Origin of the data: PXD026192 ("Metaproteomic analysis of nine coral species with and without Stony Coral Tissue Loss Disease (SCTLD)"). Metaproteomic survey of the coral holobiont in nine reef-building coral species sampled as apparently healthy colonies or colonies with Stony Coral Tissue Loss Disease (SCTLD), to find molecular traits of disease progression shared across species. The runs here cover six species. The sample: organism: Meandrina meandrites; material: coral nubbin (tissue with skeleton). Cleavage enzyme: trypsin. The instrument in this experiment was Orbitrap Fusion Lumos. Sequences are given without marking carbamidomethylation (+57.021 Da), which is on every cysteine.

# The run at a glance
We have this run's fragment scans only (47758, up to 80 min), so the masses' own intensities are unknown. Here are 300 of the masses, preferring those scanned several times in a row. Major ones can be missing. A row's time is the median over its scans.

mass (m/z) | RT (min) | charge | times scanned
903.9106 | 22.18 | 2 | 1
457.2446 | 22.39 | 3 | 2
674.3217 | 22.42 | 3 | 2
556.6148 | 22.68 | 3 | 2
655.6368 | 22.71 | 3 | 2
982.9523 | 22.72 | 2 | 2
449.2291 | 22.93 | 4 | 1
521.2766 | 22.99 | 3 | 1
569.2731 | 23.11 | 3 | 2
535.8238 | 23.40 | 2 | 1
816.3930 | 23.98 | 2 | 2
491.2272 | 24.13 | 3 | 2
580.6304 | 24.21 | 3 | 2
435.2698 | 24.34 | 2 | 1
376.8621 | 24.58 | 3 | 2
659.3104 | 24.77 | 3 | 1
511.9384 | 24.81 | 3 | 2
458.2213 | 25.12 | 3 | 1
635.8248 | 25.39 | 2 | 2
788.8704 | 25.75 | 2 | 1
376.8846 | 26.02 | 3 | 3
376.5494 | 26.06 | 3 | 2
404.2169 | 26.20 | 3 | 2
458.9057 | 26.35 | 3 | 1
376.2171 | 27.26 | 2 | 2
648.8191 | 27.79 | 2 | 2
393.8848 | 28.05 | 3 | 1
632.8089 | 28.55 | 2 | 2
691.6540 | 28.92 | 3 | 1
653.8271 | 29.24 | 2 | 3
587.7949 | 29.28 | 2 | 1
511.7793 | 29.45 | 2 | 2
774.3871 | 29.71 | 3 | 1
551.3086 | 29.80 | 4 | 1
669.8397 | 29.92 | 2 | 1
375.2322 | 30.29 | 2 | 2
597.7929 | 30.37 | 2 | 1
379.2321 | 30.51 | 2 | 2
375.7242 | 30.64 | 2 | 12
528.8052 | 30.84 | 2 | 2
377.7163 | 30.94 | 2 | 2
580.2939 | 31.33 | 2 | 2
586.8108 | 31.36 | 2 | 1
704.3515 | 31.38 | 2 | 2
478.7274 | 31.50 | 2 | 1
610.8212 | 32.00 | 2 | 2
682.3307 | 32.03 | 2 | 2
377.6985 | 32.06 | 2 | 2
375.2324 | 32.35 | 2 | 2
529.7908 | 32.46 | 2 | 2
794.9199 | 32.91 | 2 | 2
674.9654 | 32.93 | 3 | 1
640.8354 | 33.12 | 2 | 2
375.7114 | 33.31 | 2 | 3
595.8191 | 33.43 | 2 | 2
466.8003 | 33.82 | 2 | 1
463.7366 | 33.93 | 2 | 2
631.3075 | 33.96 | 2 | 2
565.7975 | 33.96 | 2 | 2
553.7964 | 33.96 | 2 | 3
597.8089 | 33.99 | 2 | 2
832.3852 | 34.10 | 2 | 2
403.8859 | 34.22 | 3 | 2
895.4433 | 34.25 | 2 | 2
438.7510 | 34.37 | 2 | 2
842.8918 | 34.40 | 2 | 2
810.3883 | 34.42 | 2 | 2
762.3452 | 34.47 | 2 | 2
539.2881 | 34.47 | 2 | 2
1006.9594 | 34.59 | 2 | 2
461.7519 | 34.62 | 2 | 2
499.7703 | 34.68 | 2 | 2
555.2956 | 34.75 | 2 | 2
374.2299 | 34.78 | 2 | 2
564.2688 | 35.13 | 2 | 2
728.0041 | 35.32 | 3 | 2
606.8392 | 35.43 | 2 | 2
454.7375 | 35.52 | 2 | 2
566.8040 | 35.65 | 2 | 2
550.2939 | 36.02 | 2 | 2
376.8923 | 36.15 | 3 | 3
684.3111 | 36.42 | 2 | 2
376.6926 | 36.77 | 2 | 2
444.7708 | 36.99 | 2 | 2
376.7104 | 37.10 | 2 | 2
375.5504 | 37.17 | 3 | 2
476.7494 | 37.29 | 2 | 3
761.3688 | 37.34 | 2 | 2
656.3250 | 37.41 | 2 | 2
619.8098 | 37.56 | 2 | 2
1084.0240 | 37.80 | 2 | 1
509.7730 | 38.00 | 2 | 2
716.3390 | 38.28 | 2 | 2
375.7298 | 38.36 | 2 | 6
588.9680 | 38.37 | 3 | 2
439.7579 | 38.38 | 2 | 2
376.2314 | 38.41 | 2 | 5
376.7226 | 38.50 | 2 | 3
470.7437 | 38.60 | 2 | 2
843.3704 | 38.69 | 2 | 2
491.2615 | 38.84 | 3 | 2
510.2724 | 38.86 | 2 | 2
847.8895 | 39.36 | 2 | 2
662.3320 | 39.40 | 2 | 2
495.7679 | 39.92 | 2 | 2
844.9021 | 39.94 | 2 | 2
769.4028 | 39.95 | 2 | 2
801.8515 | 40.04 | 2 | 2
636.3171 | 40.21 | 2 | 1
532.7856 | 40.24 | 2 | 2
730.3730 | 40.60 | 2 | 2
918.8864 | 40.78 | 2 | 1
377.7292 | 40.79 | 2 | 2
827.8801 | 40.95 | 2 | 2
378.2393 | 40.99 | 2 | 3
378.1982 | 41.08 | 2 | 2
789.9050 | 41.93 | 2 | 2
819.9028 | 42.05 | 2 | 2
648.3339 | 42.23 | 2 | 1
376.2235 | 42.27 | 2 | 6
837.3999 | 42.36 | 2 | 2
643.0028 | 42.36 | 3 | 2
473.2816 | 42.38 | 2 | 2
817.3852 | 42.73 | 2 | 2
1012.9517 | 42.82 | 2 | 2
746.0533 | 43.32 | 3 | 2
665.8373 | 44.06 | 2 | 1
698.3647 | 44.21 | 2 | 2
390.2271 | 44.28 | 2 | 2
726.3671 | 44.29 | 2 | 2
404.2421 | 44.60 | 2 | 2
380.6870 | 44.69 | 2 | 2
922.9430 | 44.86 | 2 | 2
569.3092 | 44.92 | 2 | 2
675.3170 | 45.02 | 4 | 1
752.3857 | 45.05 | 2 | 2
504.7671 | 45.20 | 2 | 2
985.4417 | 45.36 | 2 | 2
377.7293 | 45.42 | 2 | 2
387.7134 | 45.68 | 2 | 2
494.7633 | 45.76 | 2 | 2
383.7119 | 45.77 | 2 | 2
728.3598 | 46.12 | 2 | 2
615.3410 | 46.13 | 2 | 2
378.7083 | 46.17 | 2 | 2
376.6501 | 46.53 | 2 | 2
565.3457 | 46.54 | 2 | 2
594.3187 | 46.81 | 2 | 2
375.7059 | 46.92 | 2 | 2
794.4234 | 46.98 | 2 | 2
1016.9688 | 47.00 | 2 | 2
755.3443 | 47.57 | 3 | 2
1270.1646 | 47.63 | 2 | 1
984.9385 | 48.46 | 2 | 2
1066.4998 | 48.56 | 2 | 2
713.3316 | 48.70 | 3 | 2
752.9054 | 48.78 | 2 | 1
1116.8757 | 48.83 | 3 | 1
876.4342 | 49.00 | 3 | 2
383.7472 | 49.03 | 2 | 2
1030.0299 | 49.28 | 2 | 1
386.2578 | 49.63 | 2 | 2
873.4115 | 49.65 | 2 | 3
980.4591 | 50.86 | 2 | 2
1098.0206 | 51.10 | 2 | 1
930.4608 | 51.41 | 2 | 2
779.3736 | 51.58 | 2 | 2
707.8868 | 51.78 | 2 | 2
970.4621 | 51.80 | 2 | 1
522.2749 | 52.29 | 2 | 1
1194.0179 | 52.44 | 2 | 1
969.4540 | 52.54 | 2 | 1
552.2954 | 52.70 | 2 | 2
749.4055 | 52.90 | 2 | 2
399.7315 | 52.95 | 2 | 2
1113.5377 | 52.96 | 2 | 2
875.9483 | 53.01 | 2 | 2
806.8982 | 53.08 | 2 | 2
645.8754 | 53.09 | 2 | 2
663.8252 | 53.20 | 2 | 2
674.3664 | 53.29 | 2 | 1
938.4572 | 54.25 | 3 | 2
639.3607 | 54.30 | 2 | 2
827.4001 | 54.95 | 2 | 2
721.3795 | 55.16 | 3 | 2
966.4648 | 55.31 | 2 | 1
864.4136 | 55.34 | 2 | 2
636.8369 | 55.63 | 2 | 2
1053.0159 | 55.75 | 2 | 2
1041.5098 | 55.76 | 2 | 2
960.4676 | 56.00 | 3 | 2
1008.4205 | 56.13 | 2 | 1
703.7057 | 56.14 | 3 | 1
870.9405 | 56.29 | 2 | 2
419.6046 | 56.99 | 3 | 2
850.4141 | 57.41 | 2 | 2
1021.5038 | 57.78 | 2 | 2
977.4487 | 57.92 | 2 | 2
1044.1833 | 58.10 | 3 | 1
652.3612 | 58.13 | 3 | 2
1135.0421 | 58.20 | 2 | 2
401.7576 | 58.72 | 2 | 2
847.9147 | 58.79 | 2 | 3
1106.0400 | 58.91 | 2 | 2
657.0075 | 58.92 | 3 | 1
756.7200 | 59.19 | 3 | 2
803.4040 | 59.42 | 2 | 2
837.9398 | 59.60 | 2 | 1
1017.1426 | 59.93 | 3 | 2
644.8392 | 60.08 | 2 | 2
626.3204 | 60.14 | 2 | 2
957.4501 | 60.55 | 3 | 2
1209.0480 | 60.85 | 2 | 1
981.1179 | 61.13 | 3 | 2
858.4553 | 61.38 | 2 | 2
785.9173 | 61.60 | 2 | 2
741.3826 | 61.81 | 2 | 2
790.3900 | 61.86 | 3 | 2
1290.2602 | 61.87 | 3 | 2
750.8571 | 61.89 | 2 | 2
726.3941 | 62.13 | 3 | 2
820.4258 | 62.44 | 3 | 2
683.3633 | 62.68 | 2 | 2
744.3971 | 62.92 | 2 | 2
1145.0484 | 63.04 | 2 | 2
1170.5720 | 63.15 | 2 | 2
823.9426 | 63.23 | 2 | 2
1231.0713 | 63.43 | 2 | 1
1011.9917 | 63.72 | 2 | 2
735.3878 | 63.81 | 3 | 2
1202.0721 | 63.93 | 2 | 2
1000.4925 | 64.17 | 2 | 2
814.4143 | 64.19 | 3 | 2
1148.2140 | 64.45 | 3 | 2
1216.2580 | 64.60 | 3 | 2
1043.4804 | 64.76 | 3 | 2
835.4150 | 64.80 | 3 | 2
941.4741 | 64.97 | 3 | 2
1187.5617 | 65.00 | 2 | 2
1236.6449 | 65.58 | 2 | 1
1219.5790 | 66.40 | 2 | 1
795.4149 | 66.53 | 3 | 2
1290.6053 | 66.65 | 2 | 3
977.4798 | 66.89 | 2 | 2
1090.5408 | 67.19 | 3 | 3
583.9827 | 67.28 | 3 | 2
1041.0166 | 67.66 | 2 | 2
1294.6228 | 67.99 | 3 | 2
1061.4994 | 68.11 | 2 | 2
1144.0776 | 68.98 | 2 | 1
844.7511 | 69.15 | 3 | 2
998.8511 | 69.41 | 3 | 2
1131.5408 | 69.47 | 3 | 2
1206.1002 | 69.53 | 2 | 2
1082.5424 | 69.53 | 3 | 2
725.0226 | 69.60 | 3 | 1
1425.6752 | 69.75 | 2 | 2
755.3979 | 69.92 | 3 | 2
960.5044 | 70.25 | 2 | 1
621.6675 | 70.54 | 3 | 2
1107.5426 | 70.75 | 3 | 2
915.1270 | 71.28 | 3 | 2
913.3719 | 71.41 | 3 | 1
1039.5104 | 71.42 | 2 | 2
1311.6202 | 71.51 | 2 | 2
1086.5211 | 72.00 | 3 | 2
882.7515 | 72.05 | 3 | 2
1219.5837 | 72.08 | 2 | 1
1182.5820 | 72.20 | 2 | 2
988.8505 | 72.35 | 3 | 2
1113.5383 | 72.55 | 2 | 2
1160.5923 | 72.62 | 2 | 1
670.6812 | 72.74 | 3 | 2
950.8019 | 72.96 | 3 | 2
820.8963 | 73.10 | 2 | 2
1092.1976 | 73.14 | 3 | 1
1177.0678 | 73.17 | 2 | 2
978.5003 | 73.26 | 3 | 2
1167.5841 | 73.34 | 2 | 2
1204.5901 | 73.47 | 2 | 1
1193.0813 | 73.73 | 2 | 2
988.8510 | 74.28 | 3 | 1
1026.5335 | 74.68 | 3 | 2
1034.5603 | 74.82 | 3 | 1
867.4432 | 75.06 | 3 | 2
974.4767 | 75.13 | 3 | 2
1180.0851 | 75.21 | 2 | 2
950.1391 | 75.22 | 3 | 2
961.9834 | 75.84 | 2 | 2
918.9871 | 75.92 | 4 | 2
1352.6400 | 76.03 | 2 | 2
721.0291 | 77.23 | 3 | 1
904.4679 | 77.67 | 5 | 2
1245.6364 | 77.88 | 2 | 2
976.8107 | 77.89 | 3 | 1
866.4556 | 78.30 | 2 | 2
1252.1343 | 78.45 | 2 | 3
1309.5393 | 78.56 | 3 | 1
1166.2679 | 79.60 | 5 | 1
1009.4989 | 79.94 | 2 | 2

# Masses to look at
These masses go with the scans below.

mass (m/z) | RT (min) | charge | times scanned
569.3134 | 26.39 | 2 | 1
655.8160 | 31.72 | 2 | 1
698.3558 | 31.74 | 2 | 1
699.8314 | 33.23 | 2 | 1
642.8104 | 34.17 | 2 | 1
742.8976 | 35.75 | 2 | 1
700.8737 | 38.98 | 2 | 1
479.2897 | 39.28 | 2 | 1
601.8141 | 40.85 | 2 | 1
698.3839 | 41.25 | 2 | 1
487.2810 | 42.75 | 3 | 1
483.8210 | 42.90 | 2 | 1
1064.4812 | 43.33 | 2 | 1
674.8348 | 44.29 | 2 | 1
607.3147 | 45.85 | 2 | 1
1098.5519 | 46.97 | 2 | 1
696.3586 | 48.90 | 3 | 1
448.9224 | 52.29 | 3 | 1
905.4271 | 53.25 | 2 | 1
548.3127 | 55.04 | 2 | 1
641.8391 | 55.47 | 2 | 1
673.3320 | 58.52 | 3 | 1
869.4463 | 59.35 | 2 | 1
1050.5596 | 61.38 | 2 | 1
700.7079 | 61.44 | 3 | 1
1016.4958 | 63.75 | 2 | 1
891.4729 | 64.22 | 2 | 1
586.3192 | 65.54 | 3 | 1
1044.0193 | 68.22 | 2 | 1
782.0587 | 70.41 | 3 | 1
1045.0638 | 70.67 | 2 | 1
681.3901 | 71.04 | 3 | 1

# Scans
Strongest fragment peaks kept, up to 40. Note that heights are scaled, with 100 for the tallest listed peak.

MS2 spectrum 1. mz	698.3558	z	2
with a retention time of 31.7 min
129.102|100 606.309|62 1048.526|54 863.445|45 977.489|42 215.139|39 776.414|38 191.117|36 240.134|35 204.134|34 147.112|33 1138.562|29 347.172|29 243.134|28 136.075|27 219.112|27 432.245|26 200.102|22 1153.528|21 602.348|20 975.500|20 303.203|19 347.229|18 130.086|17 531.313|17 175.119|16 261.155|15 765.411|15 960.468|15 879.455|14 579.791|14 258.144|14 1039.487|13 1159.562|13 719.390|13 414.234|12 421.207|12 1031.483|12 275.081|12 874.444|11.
Explained peaks: 147.112 y1 +K, 261.155 y2 +N, 874.444 y7, 975.500 y8 +T, 1138.562 y9 +Y, 258.144 b2 +EK, 421.207 b3 +Y, 129.102 y1-H2O, 130.086 y1-NH3, 240.134 b2-H2O, 136.075 immonium Y
Call: EKYTELEELNK
Assignment confidence: 99%
Runners-up: none

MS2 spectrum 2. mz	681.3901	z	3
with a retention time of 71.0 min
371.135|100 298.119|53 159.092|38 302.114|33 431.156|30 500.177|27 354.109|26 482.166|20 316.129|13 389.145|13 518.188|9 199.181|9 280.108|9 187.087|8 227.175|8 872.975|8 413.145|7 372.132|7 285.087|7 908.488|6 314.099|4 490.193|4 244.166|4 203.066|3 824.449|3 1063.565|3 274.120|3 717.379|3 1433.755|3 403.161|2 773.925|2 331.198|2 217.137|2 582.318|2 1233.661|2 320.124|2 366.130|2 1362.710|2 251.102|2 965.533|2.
Explained peaks: 244.166 y2 +PK, 331.198 y3 +S, 1063.565 y10, 1233.661 y12 +AV, 1362.710 y13 +E, 1433.755 y14 +A, 717.379 y14++, 773.925 y15++ +L, 824.449 y16++ +T, 872.975 y17++ +P, 582.318 y17+++, 908.488 y18++ +A, 227.175 b2 +IL, 199.181 a2
Call: ILAPTLAEAVALLQEGVSPK and a sodium ion in place of a proton (+21.982 Da), position not fixed by the fragments
Assignment confidence: 40%
Runners-up: none

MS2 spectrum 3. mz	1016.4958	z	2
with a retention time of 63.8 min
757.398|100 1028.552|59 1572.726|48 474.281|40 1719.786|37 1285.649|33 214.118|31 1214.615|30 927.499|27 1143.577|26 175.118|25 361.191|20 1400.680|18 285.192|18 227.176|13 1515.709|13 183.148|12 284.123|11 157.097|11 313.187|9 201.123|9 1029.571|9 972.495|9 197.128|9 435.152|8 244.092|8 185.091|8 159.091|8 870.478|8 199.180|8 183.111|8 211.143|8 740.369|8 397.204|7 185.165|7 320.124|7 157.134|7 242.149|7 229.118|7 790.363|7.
Explained peaks: -
Call: unassigned

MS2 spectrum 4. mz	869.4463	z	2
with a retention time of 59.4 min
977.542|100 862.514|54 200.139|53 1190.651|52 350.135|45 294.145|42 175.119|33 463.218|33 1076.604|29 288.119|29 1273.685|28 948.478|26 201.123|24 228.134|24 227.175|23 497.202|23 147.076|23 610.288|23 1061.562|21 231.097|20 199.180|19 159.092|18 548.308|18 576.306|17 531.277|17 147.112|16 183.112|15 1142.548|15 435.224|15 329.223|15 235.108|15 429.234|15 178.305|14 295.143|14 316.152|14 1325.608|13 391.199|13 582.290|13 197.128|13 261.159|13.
Explained peaks: 147.112 y1 +K, 948.478 y8, 1061.562 y9 +L, 228.134 b2 +NL, 391.199 b3 +Y, 200.139 a2
Call: NLYDGLLMTEAQLQK at M+1
Assignment confidence: 65%
Runners-up: none

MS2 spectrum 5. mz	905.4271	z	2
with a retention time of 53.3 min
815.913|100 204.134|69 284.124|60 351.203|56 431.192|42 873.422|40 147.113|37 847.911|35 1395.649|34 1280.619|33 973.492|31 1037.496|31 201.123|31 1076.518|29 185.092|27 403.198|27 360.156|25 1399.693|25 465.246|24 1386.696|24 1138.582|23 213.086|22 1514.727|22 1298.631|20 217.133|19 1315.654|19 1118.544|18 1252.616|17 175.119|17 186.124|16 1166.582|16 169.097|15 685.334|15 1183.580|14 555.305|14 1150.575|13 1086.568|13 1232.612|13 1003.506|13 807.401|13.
Explained peaks: 147.113 y1 +K, 204.134 y2 +G, 351.203 y3 +F, 465.246 y4 +N, 685.334 y6 +GY, 1076.518 y9 +PFF, 1232.612 y10 +R, 847.911 y14++, 213.086 b2 +DP, 360.156 b3 +F, 431.192 b4 +A, 186.124 y2-H2O, 1315.654 y11-CH4SO, 1386.696 y12-CH4SO, 815.913 y14-CH4SO++, 1118.544 b10-CH4SO, 1395.649 b12-CH4SO, 185.092 a2, 403.198 a4, 873.422 precursor-CH4SO++
Call: DPFAM(ox)RPFFGYNFGK
Assignment confidence: 99%
Runners-up: none

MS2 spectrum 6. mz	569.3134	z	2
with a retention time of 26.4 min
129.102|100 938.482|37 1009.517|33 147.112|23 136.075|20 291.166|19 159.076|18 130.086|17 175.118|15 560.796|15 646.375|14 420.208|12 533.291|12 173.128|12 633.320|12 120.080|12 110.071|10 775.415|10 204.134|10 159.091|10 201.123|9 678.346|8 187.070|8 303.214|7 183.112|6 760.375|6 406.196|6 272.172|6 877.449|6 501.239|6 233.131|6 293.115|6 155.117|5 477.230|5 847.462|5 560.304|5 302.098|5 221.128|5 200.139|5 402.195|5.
Explained peaks: 147.112 y1 +K, 204.134 y2 +G, 291.166 y3 +S, 420.208 y4 +E, 533.291 y5 +L, 646.375 y6 +L, 775.415 y7 +E, 938.482 y8 +Y, 1009.517 y9 +A, 200.139 b2 +KA, 129.102 y1-H2O, 130.086 y1-NH3, 402.195 y4-H2O, 183.112 b2-NH3, 560.304 precursor-H2O++, 560.796 precursor-NH3++, 293.115 YE internal, 406.196 YEL internal, 477.230 AYEL internal, 136.075 immonium Y
Call: KAYELLESGK
Assignment confidence: 99%
Runners-up: none

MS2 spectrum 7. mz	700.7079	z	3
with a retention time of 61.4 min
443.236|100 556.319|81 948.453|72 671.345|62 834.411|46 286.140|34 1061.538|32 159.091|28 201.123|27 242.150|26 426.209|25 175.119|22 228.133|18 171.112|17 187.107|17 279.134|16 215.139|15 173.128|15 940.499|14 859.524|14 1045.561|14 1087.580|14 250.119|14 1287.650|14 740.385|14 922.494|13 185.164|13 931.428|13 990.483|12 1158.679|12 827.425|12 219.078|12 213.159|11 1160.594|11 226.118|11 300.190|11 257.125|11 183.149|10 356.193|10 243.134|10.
Explained peaks: 175.119 y1 +R, 443.236 y4 +PGN, 556.319 y5 +L, 671.345 y6 +D, 834.411 y7 +Y, 948.453 y8 +N, 1061.538 y9 +I, 1160.594 y10 +V, 171.112 b2 +GI, 286.140 b3 +D, 740.385 b7, 827.425 b8 +S, 940.499 b9 +L, 426.209 y4-NH3, 931.428 y8-NH3, 922.494 b9-H2O, 173.128 SL-CO internal, 185.164 LV-CO internal, 187.107 VS internal, 201.123 SL internal, 213.159 LV internal, 228.133 VQ internal, 257.125 QQ internal, 300.190 VSL internal, 356.193 VQQ internal
Call: GIDVQQVSLVINYDLPGNR
Assignment confidence: 99%
Runners-up: none

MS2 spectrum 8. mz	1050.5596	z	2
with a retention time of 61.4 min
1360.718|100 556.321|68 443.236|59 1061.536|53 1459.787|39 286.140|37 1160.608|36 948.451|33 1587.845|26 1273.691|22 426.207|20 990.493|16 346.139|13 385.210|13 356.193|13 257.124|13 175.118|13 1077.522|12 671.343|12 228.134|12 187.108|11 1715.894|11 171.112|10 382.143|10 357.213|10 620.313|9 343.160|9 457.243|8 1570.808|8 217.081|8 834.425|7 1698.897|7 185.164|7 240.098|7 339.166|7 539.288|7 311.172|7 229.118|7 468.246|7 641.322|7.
Same neutral mass as scan 7, in a different charge state and at about the same time. Recurring here: scan 7's b3, y1, y4, y5, y6, y8, y9 and y10.
Explained peaks: 175.118 y1 +R, 443.236 y4 +PGN, 556.321 y5 +L, 671.343 y6 +D, 948.451 y8 +NY, 1061.536 y9 +I, 1160.608 y10 +V, 1273.691 y11 +L, 1360.718 y12 +S, 1459.787 y13 +V, 1587.845 y14 +Q, 1715.894 y15 +Q, 171.112 b2 +GI, 286.140 b3 +D, 385.210 b4 +V, 641.322 b6 +QQ, 426.207 y4-NH3, 539.288 y5-NH3, 1570.808 y14-NH3, 1698.897 y15-NH3, 357.213 a4, 187.108 VS internal, 228.134 VQ internal, 229.118 ID internal, 257.124 QQ internal, 343.160 DVQ internal, 356.193 VQQ internal
Call: GIDVQQVSLVINYDLPGNR
Assignment confidence: 99%
Runners-up: none

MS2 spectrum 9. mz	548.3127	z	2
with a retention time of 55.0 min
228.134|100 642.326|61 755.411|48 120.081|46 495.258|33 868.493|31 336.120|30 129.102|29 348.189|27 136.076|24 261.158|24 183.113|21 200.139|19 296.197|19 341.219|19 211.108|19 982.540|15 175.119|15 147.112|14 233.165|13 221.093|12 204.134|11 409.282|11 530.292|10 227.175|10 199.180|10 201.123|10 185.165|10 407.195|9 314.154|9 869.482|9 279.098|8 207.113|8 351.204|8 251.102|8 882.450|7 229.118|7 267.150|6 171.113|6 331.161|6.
Explained peaks: 147.112 y1 +K, 261.158 y2 +N, 348.189 y3 +S, 495.258 y4 +F, 642.326 y5 +F, 755.411 y6 +L, 868.493 y7 +I, 982.540 y8 +N, 228.134 b2 +LN, 341.219 b3 +I, 129.102 y1-H2O, 331.161 y3-NH3, 211.108 b2-NH3, 200.139 a2, 199.180 IL-CO internal, 227.175 IL internal, 120.081 immonium F
Call: LNILFFSNK
Assignment confidence: 99%
Runners-up: none

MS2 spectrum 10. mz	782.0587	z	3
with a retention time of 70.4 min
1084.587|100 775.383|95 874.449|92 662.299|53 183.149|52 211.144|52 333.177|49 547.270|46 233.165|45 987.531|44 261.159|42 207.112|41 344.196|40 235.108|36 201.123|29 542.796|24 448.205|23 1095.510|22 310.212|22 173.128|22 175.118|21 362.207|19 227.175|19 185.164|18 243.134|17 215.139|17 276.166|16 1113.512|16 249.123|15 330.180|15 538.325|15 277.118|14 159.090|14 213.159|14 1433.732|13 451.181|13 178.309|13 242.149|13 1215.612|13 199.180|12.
Explained peaks: 333.177 y3 +GEK, 448.205 y4 +D, 547.270 y5 +V, 662.299 y6 +D, 775.383 y7 +L, 874.449 y8 +V, 987.531 y9 +L, 1084.587 y10 +P, 542.796 y10++, 1433.732 y13 +SDF, 261.159 b2 +LF, 362.207 b3 +T, 1113.512 b10, 344.196 b3-H2O, 1095.510 b10-H2O, 233.165 a2, 173.128 TV-CO internal, 183.149 PL-CO internal, 185.164 LV-CO internal, 201.123 TV internal, 207.112 SF-CO internal, 211.144 PL internal, 213.159 LV internal, 235.108 SF internal, 249.123 FT internal, 277.118 FE internal, 310.212 PLV internal, 451.181 SSFE internal, 538.325 PLVLD internal
Call: LFTVSSFESDFPLVLDVDGEK
Assignment confidence: 99%
Runners-up: none

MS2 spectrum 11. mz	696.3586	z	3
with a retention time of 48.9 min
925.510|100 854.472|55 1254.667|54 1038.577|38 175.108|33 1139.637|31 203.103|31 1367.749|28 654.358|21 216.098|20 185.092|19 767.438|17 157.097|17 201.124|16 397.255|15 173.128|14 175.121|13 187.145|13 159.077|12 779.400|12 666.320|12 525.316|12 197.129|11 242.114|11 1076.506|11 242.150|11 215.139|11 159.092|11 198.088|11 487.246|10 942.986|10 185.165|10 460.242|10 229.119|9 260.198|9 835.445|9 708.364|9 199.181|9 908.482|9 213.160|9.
Explained peaks: 260.198 y2 +LK, 397.255 y3 +H, 525.316 y4 +Q, 654.358 y5 +E, 767.438 y6 +L, 854.472 y7 +S, 925.510 y8 +A, 1139.637 y10 +TI, 1254.667 y11 +D, 1367.749 y12 +L, 835.445 y15++ +SSQ, 942.986 y18++ +GSA, 203.103 b2 +TT, 908.482 y8-NH3, 185.092 b2-H2O, 242.114 b3-H2O, 175.108 a2, 159.077 TG internal, 173.128 SL-CO internal, 187.145 TI-CO internal, 197.129 TI-H2O internal, 198.088 SQ-H2O internal, 201.124 SL internal, 215.139 TI internal, 216.098 SQ internal, 229.119 LD internal, 242.150 QL internal
Call: TTGSASSQLDTIASLEQHLK
Assignment confidence: 99%
Runners-up: none

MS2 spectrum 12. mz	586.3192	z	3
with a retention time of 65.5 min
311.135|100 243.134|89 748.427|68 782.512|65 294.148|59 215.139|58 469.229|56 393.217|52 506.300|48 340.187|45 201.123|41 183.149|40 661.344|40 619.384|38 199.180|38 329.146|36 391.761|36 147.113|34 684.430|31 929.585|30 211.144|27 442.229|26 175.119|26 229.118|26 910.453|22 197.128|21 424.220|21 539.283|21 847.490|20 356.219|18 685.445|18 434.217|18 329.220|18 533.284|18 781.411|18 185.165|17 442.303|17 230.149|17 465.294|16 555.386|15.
Explained peaks: 147.113 y1 +K, 294.148 y2 +M(ox), 393.217 y3 +V, 506.300 y4 +L, 619.384 y5 +L, 748.427 y6 +E, 847.490 y7 +V, 329.146 b3 +EAQ, 442.229 b4 +L, 539.283 b5 +P, 781.411 b7 +LE, 910.453 b8 +E, 230.149 y2-CH4SO, 329.220 y3-CH4SO, 442.303 y4-CH4SO, 555.386 y5-CH4SO, 684.430 y6-CH4SO, 311.135 b3-H2O, 424.220 b4-H2O, 183.149 LP-CO internal, 201.123 EV-CO internal, 211.144 LP internal, 215.139 LE-CO internal, 229.118 EV internal, 243.134 LE internal, 340.187 PLE internal, 356.219 ELL internal, 469.229 PLEE internal
Call: EAQLPLEEVELLVM(ox)K
Assignment confidence: 99%
Runners-up: none

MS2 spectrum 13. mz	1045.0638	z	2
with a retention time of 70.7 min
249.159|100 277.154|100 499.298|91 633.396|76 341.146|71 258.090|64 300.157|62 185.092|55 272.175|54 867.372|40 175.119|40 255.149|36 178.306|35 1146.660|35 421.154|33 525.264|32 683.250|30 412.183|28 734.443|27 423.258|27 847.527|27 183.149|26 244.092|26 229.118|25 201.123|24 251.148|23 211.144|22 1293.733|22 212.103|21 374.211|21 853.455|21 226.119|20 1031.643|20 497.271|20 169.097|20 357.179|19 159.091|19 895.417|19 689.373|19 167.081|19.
Explained peaks: 423.258 y3 +YLK, 633.396 y5 +PL, 734.443 y6 +T, 847.527 y7 +I, 1031.643 y9 +AI, 1146.660 y10 +D, 1293.733 y11 +F, 277.154 b2 +YL, 249.159 a2, 300.157 DAI internal, 421.154 PCY internal, 683.250 PCYFD internal
Call: YLVPCYFDAIITPLYLK
Assignment confidence: 99%
Runners-up: none

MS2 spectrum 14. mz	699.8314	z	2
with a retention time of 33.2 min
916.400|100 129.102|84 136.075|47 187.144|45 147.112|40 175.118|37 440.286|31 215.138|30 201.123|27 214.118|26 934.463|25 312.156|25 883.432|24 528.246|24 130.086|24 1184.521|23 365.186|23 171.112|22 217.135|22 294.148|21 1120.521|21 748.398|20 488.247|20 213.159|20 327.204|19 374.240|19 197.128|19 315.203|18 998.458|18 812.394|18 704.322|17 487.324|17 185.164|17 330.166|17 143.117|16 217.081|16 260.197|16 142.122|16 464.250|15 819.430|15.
Explained peaks: 147.112 y1 +K, 294.148 y2 +M(ox), 365.186 y3 +A, 528.246 y4 +Y, 812.394 y7 +GNL, 883.432 y8 +A, 998.458 y9 +D, 1184.521 y11 +DA, 215.138 b2 +LT, 330.166 b3 +D, 129.102 y1-H2O, 130.086 y1-NH3, 464.250 y4-CH4SO, 748.398 y7-CH4SO, 819.430 y8-CH4SO, 934.463 y9-CH4SO, 1120.521 y11-CH4SO, 197.128 b2-H2O, 312.156 b3-H2O, 187.144 a2, 136.075 immonium Y
Call: LTDADAGNLYAM(ox)K
Assignment confidence: 99%
Runners-up: none

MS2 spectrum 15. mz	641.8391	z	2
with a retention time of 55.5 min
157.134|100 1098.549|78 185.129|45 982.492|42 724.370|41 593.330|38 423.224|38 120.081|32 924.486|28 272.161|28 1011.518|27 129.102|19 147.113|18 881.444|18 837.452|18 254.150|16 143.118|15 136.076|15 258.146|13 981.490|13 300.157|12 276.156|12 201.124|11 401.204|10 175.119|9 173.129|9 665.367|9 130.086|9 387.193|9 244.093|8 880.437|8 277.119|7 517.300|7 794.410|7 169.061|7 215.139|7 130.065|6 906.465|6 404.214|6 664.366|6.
Explained peaks: 147.113 y1 +K, 276.156 y2 +E, 423.224 y3 +F, 593.330 y5 +GI, 724.370 y6 +M, 837.452 y7 +L, 924.486 y8 +S, 1011.518 y9 +S, 1098.549 y10 +S, 185.129 b2 +AL, 272.161 b3 +S, 129.102 y1-H2O, 130.086 y1-NH3, 258.146 y2-H2O, 254.150 b3-H2O, 157.134 a2, 173.129 LS-CO internal, 201.124 LS internal, 277.119 FE internal, 120.081 immonium F
Call: ALSSSLMGIFEK
Assignment confidence: 99%
Runners-up: none

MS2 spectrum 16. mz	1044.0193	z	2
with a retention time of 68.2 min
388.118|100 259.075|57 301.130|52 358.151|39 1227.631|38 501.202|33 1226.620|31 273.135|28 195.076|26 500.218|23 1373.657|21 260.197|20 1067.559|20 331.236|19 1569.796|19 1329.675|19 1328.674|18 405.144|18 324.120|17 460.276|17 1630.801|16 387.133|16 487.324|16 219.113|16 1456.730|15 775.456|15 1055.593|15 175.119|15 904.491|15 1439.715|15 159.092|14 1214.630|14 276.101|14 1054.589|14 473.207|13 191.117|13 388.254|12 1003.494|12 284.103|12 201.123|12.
Explained peaks: 260.197 y2 +LK, 331.236 y3 +A, 460.276 y4 +E, 775.456 y7 +TTL, 904.491 y8 +E, 1067.559 y9 +Y, 1214.630 y10 +F, 1328.674 y11 +N, 1456.730 y12 +Q, 276.101 b2 +QM(ox), 405.144 b3 +E, 1439.715 y12-NH3, 259.075 b2-NH3, 387.133 b3-H2O, 388.118 b3-NH3, 500.218 b4-H2O, 501.202 b4-NH3, 1329.675 y11 iso1
Call: QM(ox)ELLQNFYETTLEALK
Assignment confidence: 99%
Runners-up: none

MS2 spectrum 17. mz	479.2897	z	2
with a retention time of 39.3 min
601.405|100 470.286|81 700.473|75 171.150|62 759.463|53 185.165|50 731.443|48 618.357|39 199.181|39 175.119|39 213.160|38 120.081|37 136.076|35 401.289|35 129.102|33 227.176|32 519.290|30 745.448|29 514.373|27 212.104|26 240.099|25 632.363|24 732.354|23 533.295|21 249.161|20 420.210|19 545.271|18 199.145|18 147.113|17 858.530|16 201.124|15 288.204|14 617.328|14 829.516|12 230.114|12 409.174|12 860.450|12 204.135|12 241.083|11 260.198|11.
Explained peaks: 175.119 y1 +R, 288.204 y2 +I, 401.289 y3 +L, 514.373 y4 +L, 601.405 y5 +S, 700.473 y6 +V, 829.516 y7 +E, 240.099 b2-H2O, 241.083 b2-NH3, 230.114 a2, 470.286 precursor-H2O++
Call: QEVSLLIR
Assignment confidence: 99%
Runners-up: none

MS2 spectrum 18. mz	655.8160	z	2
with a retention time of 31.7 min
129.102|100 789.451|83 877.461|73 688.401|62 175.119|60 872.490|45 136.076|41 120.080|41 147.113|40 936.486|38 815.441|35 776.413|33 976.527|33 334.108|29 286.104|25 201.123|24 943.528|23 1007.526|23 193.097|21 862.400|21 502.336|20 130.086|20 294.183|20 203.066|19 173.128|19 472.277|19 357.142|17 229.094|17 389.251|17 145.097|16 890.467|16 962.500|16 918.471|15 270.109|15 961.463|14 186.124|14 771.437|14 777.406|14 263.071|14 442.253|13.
Explained peaks: 175.119 y1 +R, 389.251 y3 +TL, 502.336 y4 +I, 688.401 y6 +GE, 789.451 y7 +T, 936.486 y8 +M(ox), 1007.526 y9 +A, 203.066 b2 +SD, 771.437 y7-H2O, 872.490 y8-CH4SO, 918.471 y8-H2O, 943.528 y9-CH4SO, 286.104 b3-H2O, 357.142 b4-H2O
Call: SDTAM(ox)TGEITLR
Assignment confidence: 99%
Runners-up: none

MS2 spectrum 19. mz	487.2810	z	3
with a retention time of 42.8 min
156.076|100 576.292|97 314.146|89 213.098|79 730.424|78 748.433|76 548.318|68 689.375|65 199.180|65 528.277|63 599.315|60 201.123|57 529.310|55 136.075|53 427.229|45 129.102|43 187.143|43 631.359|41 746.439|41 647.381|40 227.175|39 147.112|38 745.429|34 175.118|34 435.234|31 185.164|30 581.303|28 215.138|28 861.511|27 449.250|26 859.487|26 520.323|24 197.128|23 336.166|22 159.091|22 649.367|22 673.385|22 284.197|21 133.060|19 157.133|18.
Explained peaks: 156.076 y1 +H, 213.098 y2 +G, 314.146 y3 +T, 427.229 y4 +L, 528.277 y5 +T, 599.315 y6 +A, 197.128 b2 +VP, 435.234 b4 +TH, 548.318 b5 +I, 647.381 b6 +V, 748.433 b7 +T, 861.511 b8 +I, 581.303 y6-H2O, 730.424 b7-H2O, 520.323 a5, 187.143 TI-CO internal, 201.123 VT internal, 215.138 TI internal, 336.166 PTH internal, 449.250 PTHI internal, 649.367 PTHIVT internal
Call: VPTHIVTIATLTGH
Assignment confidence: 99%
Runners-up: none

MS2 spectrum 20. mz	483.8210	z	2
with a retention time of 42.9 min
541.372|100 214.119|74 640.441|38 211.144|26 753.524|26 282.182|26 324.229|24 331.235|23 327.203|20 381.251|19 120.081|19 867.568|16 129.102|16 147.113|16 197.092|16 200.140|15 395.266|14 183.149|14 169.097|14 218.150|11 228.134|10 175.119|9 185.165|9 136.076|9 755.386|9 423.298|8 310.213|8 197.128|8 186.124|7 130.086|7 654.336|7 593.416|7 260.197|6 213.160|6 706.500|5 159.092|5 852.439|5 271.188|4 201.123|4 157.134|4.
Explained peaks: 147.113 y1 +K, 218.150 y2 +A, 331.235 y3 +L, 541.372 y5 +PI, 271.188 y5++, 640.441 y6 +V, 753.524 y7 +I, 867.568 y8 +N, 214.119 b2 +VN, 327.203 b3 +I, 129.102 y1-H2O, 130.086 y1-NH3, 200.140 y2-H2O, 201.123 y2-NH3, 197.092 b2-NH3, 186.124 a2, 183.149 PI-CO internal, 185.165 IV-CO internal, 197.128 VP internal, 211.144 PI internal, 213.160 IV internal, 228.134 NI internal, 310.213 IVP internal, 324.229 PIL internal, 395.266 PILA internal, 423.298 IVPI internal
Call: VNIVPILAK
Assignment confidence: 90%
Runners-up: none

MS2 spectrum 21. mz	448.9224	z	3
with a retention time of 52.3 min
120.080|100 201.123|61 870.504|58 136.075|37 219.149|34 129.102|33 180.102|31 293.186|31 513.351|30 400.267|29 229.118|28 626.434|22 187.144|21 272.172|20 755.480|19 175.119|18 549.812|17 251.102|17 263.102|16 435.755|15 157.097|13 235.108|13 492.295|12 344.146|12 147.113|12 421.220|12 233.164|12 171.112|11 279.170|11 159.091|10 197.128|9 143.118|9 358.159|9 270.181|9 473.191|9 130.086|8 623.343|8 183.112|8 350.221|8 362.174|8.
Explained peaks: 175.119 y1 +R, 272.172 y2 +P, 400.267 y3 +K, 513.351 y4 +I, 626.434 y5 +L, 755.480 y6 +E, 870.504 y7 +D, 435.755 y7++, 492.295 y8++ +I, 549.812 y9++ +D, 623.343 y10++ +F, 362.174 b3 +VFD, 219.149 a2, 201.123 DI-CO internal, 229.118 DI internal, 235.108 FD-CO internal, 263.102 FD internal, 344.146 DID internal, 358.159 IDE internal, 473.191 DIDE internal, 120.080 immonium F
Call: VFDIDELIKPR
Assignment confidence: 99%
Runners-up: none

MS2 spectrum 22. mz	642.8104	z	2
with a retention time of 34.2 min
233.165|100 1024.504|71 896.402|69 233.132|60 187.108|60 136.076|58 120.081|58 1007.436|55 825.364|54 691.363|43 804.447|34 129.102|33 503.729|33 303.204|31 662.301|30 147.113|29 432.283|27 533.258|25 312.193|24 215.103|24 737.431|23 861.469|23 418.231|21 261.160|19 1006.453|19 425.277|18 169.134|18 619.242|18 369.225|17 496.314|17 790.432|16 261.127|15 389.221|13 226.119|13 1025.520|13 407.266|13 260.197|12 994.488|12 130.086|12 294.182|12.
Explained peaks: 147.113 y1 +K, 260.197 y2 +L, 691.363 y6, 804.447 y7 +I, 129.102 y1-H2O, 130.086 y1-NH3, 136.076 immonium Y
Call: DGSGYISSQELK at M+1
Assignment confidence: 90%
Runners-up: none

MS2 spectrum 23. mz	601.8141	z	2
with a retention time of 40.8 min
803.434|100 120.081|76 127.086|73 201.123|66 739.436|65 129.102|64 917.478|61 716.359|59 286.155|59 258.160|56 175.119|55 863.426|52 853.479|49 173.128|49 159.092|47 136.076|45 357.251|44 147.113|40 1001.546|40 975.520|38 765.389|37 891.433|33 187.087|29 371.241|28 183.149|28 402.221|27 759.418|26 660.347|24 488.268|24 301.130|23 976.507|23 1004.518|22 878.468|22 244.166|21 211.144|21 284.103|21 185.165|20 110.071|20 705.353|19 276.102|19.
Explained peaks: 147.113 y1 +K, 803.434 y7, 402.221 y7++, 917.478 y8 +N, 286.155 b2 +VW, 129.102 y1-H2O, 201.123 y2-NH3, 739.436 y7-CH4SO, 853.479 y8-CH4SO, 258.160 a2, 159.092 immonium W
Call: VWNPM(ox)VELAK
Assignment confidence: 90%
Runners-up: none

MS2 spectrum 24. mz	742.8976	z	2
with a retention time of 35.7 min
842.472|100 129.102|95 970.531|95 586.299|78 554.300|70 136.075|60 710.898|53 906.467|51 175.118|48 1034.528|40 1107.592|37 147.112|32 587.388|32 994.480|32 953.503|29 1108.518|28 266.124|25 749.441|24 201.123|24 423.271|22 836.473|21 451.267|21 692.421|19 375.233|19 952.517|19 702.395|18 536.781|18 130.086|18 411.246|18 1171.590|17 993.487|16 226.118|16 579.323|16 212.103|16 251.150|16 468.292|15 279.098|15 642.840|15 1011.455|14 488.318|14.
Explained peaks: 175.118 y1 +R, 375.233 y3 +LS, 488.318 y4 +I, 587.388 y5 +V, 906.467 y8 +GM(ox)D, 1034.528 y9 +Q, 1171.590 y10 +H, 586.299 y10++, 642.840 y11++ +I, 201.123 b2 +LS, 451.267 b4 +IH, 579.323 b5 +Q, 842.472 y8-CH4SO, 970.531 y9-CH4SO, 1107.592 y10-CH4SO, 554.300 y10-CH4SO++, 423.271 a4, 710.898 precursor-CH4SO++
Call: LSIHQGM(ox)DVILSR
Assignment confidence: 99%
Runners-up: none

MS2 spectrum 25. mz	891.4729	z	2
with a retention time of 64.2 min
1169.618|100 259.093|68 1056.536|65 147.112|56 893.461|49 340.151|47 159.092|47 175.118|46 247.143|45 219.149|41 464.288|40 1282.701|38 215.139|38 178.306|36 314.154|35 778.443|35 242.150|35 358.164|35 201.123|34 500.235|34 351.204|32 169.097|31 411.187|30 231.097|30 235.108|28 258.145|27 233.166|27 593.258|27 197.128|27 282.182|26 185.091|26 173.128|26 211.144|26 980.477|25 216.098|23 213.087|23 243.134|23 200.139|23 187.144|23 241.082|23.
Explained peaks: 147.112 y1 +K, 351.204 y3 +GF, 464.288 y4 +L, 778.443 y7 +TNV, 893.461 y8 +D, 1056.536 y9 +Y, 1169.618 y10 +I, 1282.701 y11 +I, 259.093 b2 +EE, 358.164 b3 +V, 500.235 b5 +AA, 241.082 b2-H2O, 340.151 b3-H2O, 411.187 b4-H2O, 231.097 a2, 216.098 TN internal, 242.150 VAA internal
Call: EEVAAIIYDTNVLGFK
Assignment confidence: 99%
Runners-up: none

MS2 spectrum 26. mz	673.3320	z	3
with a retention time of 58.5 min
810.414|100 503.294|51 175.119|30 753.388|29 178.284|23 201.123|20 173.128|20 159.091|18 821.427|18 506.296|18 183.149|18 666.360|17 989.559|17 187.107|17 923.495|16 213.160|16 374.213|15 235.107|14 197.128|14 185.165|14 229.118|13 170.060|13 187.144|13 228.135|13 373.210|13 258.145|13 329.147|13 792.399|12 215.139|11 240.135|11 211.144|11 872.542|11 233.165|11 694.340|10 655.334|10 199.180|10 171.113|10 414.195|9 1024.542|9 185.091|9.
Explained peaks: 175.119 y1 +R, 503.294 y5, 666.360 y6 +Y, 753.388 y7 +S, 810.414 y8 +G, 923.495 y9 +L, 1024.542 y10 +T, 792.399 y8-H2O, 235.107 a2, 228.135 GGI internal, 240.135 LGS-H2O internal, 258.145 LGS internal
Call: FDGGILMAADTLGSYGSLAR at M+3
Assignment confidence: 90%
Runners-up: none

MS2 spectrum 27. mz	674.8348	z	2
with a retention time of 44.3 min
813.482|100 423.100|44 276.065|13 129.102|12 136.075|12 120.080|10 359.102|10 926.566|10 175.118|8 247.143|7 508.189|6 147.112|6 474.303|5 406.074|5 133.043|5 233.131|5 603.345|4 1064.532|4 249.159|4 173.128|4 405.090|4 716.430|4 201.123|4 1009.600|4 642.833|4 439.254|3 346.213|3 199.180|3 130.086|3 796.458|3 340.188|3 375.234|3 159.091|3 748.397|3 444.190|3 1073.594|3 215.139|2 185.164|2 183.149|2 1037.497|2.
Explained peaks: 175.118 y1 +R, 375.234 y3 +VT, 474.303 y4 +V, 603.345 y5 +E, 716.430 y6 +L, 813.482 y7 +P, 926.566 y8 +I, 1073.594 y9 +M(ox), 276.065 b2 +CD, 423.100 b3 +M(ox), 796.458 y7-NH3, 1009.600 y9-CH4SO, 359.102 b3-CH4SO, 405.090 b3-H2O, 133.043 a1, 642.833 precursor-CH4SO++, 173.128 VT-CO internal, 201.123 VT internal, 340.188 PLE internal, 439.254 PLEV internal
Call: CDM(ox)IPLEVVTR
Assignment confidence: 99%
Runners-up: none

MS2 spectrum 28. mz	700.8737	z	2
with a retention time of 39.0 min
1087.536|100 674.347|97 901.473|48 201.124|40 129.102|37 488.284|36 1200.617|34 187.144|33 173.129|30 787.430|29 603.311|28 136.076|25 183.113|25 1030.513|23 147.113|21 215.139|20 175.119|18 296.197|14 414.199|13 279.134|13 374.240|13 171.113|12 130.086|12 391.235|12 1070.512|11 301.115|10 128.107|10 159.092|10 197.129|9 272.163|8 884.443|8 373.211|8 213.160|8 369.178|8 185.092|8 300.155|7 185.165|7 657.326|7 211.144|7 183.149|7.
Explained peaks: 147.113 y1 +K, 374.240 y4 +GGL, 488.284 y5 +N, 603.311 y6 +D, 674.347 y7 +A, 787.430 y8 +I, 901.473 y9 +N, 1030.513 y10 +E, 1087.536 y11 +G, 1200.617 y12 +L, 201.124 b2 +VT, 129.102 y1-H2O, 130.086 y1-NH3, 657.326 y7-NH3, 884.443 y9-NH3, 1070.512 y11-NH3, 183.113 b2-H2O, 296.197 b3-H2O, 173.129 a2, 171.113 LG internal, 187.144 TL-CO internal, 197.129 TL-H2O internal, 215.139 TL internal, 272.163 TLG internal, 300.155 LGE internal, 301.115 GEN internal, 414.199 LGEN internal
Call: VTLGENIADNGGLK
Assignment confidence: 99%
Runners-up: none

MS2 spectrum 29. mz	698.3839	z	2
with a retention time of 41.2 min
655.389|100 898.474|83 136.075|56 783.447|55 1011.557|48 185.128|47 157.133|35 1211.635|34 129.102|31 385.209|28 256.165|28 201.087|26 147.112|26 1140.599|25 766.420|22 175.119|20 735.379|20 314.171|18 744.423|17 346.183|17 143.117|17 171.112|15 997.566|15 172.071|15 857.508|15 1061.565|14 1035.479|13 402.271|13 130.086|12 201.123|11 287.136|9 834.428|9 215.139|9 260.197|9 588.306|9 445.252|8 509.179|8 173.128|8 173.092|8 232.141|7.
Explained peaks: 175.119 y1 +R, 232.141 y2 +G, 346.183 y3 +N, 445.252 y4 +V, 655.389 y6 +PL, 783.447 y7 +Q, 898.474 y8 +D, 1011.557 y9 +I, 1140.599 y10 +E, 1211.635 y11 +A, 185.128 b2 +AL, 256.165 b3 +A, 385.209 b4 +E, 766.420 y7-NH3, 157.133 a2, 172.071 NG internal, 173.092 AE-CO internal, 201.087 AE internal, 314.171 LAE internal
Call: ALAEIDQPLVNGR
Assignment confidence: 99%
Runners-up: none

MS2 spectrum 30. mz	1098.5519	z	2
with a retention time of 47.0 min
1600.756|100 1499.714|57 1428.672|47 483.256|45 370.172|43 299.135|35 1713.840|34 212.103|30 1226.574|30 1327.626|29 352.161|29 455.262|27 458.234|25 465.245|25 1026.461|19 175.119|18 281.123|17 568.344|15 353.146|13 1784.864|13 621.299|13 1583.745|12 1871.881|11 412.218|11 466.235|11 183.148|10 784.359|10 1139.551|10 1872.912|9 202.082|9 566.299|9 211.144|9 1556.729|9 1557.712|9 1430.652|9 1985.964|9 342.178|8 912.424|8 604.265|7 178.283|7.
Explained peaks: 175.119 y1 +R, 458.234 y4 +GPE, 621.299 y5 +Y, 784.359 y6 +Y, 912.424 y7 +Q, 1026.461 y8 +N, 1139.551 y9 +L, 1226.574 y10 +S, 1327.626 y11 +T, 1428.672 y12 +T, 1499.714 y13 +A, 1600.756 y14 +T, 1713.840 y15 +I, 1784.864 y16 +A, 1985.964 y18 +NS, 211.144 b2 +IP, 412.218 b4 +NS, 483.256 b5 +A, 604.265 y5-NH3, 1583.745 y14-NH3, 465.245 b5-H2O, 183.148 a2, 455.262 a5, 202.082 NS internal, 212.103 PN internal, 281.123 PNS-H2O internal, 299.135 PNS internal, 370.172 PNSA internal
Call: IPNSAITATTSLNQYYGPER
Assignment confidence: 99%
Runners-up: none

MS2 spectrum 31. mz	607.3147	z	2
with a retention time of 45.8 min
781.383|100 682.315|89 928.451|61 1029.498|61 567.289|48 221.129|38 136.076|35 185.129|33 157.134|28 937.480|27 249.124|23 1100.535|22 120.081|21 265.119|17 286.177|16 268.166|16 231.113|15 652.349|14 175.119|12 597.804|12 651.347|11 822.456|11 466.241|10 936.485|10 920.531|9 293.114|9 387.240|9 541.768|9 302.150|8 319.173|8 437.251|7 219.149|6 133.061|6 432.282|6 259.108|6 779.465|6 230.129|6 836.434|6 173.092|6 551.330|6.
Explained peaks: 175.119 y1 +R, 319.173 y3 +GS, 466.241 y4 +F, 567.289 y5 +T, 682.315 y6 +D, 781.383 y7 +V, 928.451 y8 +F, 1029.498 y9 +T, 1100.535 y10 +A, 185.129 b2 +LA, 286.177 b3 +T, 302.150 y3-NH3, 541.768 y10-H2O++, 268.166 b3-H2O, 157.134 a2, 173.092 AT internal, 221.129 TF-CO internal, 231.113 TF-H2O internal, 249.124 TF internal, 120.081 immonium F
Call: LATFVDTFGSR
Assignment confidence: 99%
Runners-up: none

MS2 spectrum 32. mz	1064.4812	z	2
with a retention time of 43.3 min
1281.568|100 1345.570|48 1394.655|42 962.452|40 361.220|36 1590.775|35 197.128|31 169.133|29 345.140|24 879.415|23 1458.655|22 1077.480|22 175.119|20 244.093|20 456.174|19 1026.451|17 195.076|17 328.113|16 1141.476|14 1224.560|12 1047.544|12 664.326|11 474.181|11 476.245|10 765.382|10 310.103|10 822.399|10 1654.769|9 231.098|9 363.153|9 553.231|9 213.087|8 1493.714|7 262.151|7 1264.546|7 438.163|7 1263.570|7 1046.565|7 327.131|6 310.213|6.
Explained peaks: 175.119 y1 +R, 262.151 y2 +S, 361.220 y3 +V, 476.245 y4 +D, 664.326 y6 +ST, 765.382 y7 +T, 822.399 y8 +G, 879.415 y9 +G, 231.098 b2 +ET, 213.087 b2-H2O, 1345.570 b13-NH3, 310.213 PVI internal
Call: ETEQ(deam)PVIGFDMGGTSTDVSR at M+1
Assignment confidence: 80%
Runners-up: ETEQPVIGFDMGGTSTDVSR at M+2 (prob. 10%)
Deamidation and a 13C precursor both add about 1 Da.

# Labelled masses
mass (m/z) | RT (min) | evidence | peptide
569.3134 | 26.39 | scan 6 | KAYELLESGK
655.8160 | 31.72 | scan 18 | SDTAM(ox)TGEITLR
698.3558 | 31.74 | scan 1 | EKYTELEELNK
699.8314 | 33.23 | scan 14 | LTDADAGNLYAM(ox)K
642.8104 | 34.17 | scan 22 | DGSGYISSQELK at M+1
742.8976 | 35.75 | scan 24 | LSIHQGM(ox)DVILSR
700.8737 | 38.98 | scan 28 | VTLGENIADNGGLK
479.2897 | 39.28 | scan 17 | QEVSLLIR
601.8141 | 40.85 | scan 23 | VWNPM(ox)VELAK
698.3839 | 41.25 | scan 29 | ALAEIDQPLVNGR
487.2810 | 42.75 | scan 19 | VPTHIVTIATLTGH
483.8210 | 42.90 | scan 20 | VNIVPILAK
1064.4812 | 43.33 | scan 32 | ETEQ(deam)PVIGFDMGGTSTDVSR at M+1 (uncertain)
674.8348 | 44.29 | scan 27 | CDM(ox)IPLEVVTR
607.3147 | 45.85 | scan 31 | LATFVDTFGSR
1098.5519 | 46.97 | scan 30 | IPNSAITATTSLNQYYGPER
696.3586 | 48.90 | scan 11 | TTGSASSQLDTIASLEQHLK
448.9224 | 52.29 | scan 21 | VFDIDELIKPR
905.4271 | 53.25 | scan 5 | DPFAM(ox)RPFFGYNFGK
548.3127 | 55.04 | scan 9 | LNILFFSNK
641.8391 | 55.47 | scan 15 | ALSSSLMGIFEK
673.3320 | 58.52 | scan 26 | FDGGILMAADTLGSYGSLAR at M+3
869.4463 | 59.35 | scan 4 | NLYDGLLMTEAQLQK at M+1 (uncertain)
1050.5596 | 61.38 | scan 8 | GIDVQQVSLVINYDLPGNR
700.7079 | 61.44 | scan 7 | GIDVQQVSLVINYDLPGNR
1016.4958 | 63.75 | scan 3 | not assigned
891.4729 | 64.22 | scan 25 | EEVAAIIYDTNVLGFK
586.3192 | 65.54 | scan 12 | EAQLPLEEVELLVM(ox)K
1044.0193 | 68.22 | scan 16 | QM(ox)ELLQNFYETTLEALK
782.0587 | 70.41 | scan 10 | LFTVSSFESDFPLVLDVDGEK
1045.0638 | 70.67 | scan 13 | YLVPCYFDAIITPLYLK
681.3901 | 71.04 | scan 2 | ILAPTLAEAVALLQEGVSPK + a sodium ion in place of a proton (+21.982 Da) (site open) (only a guess)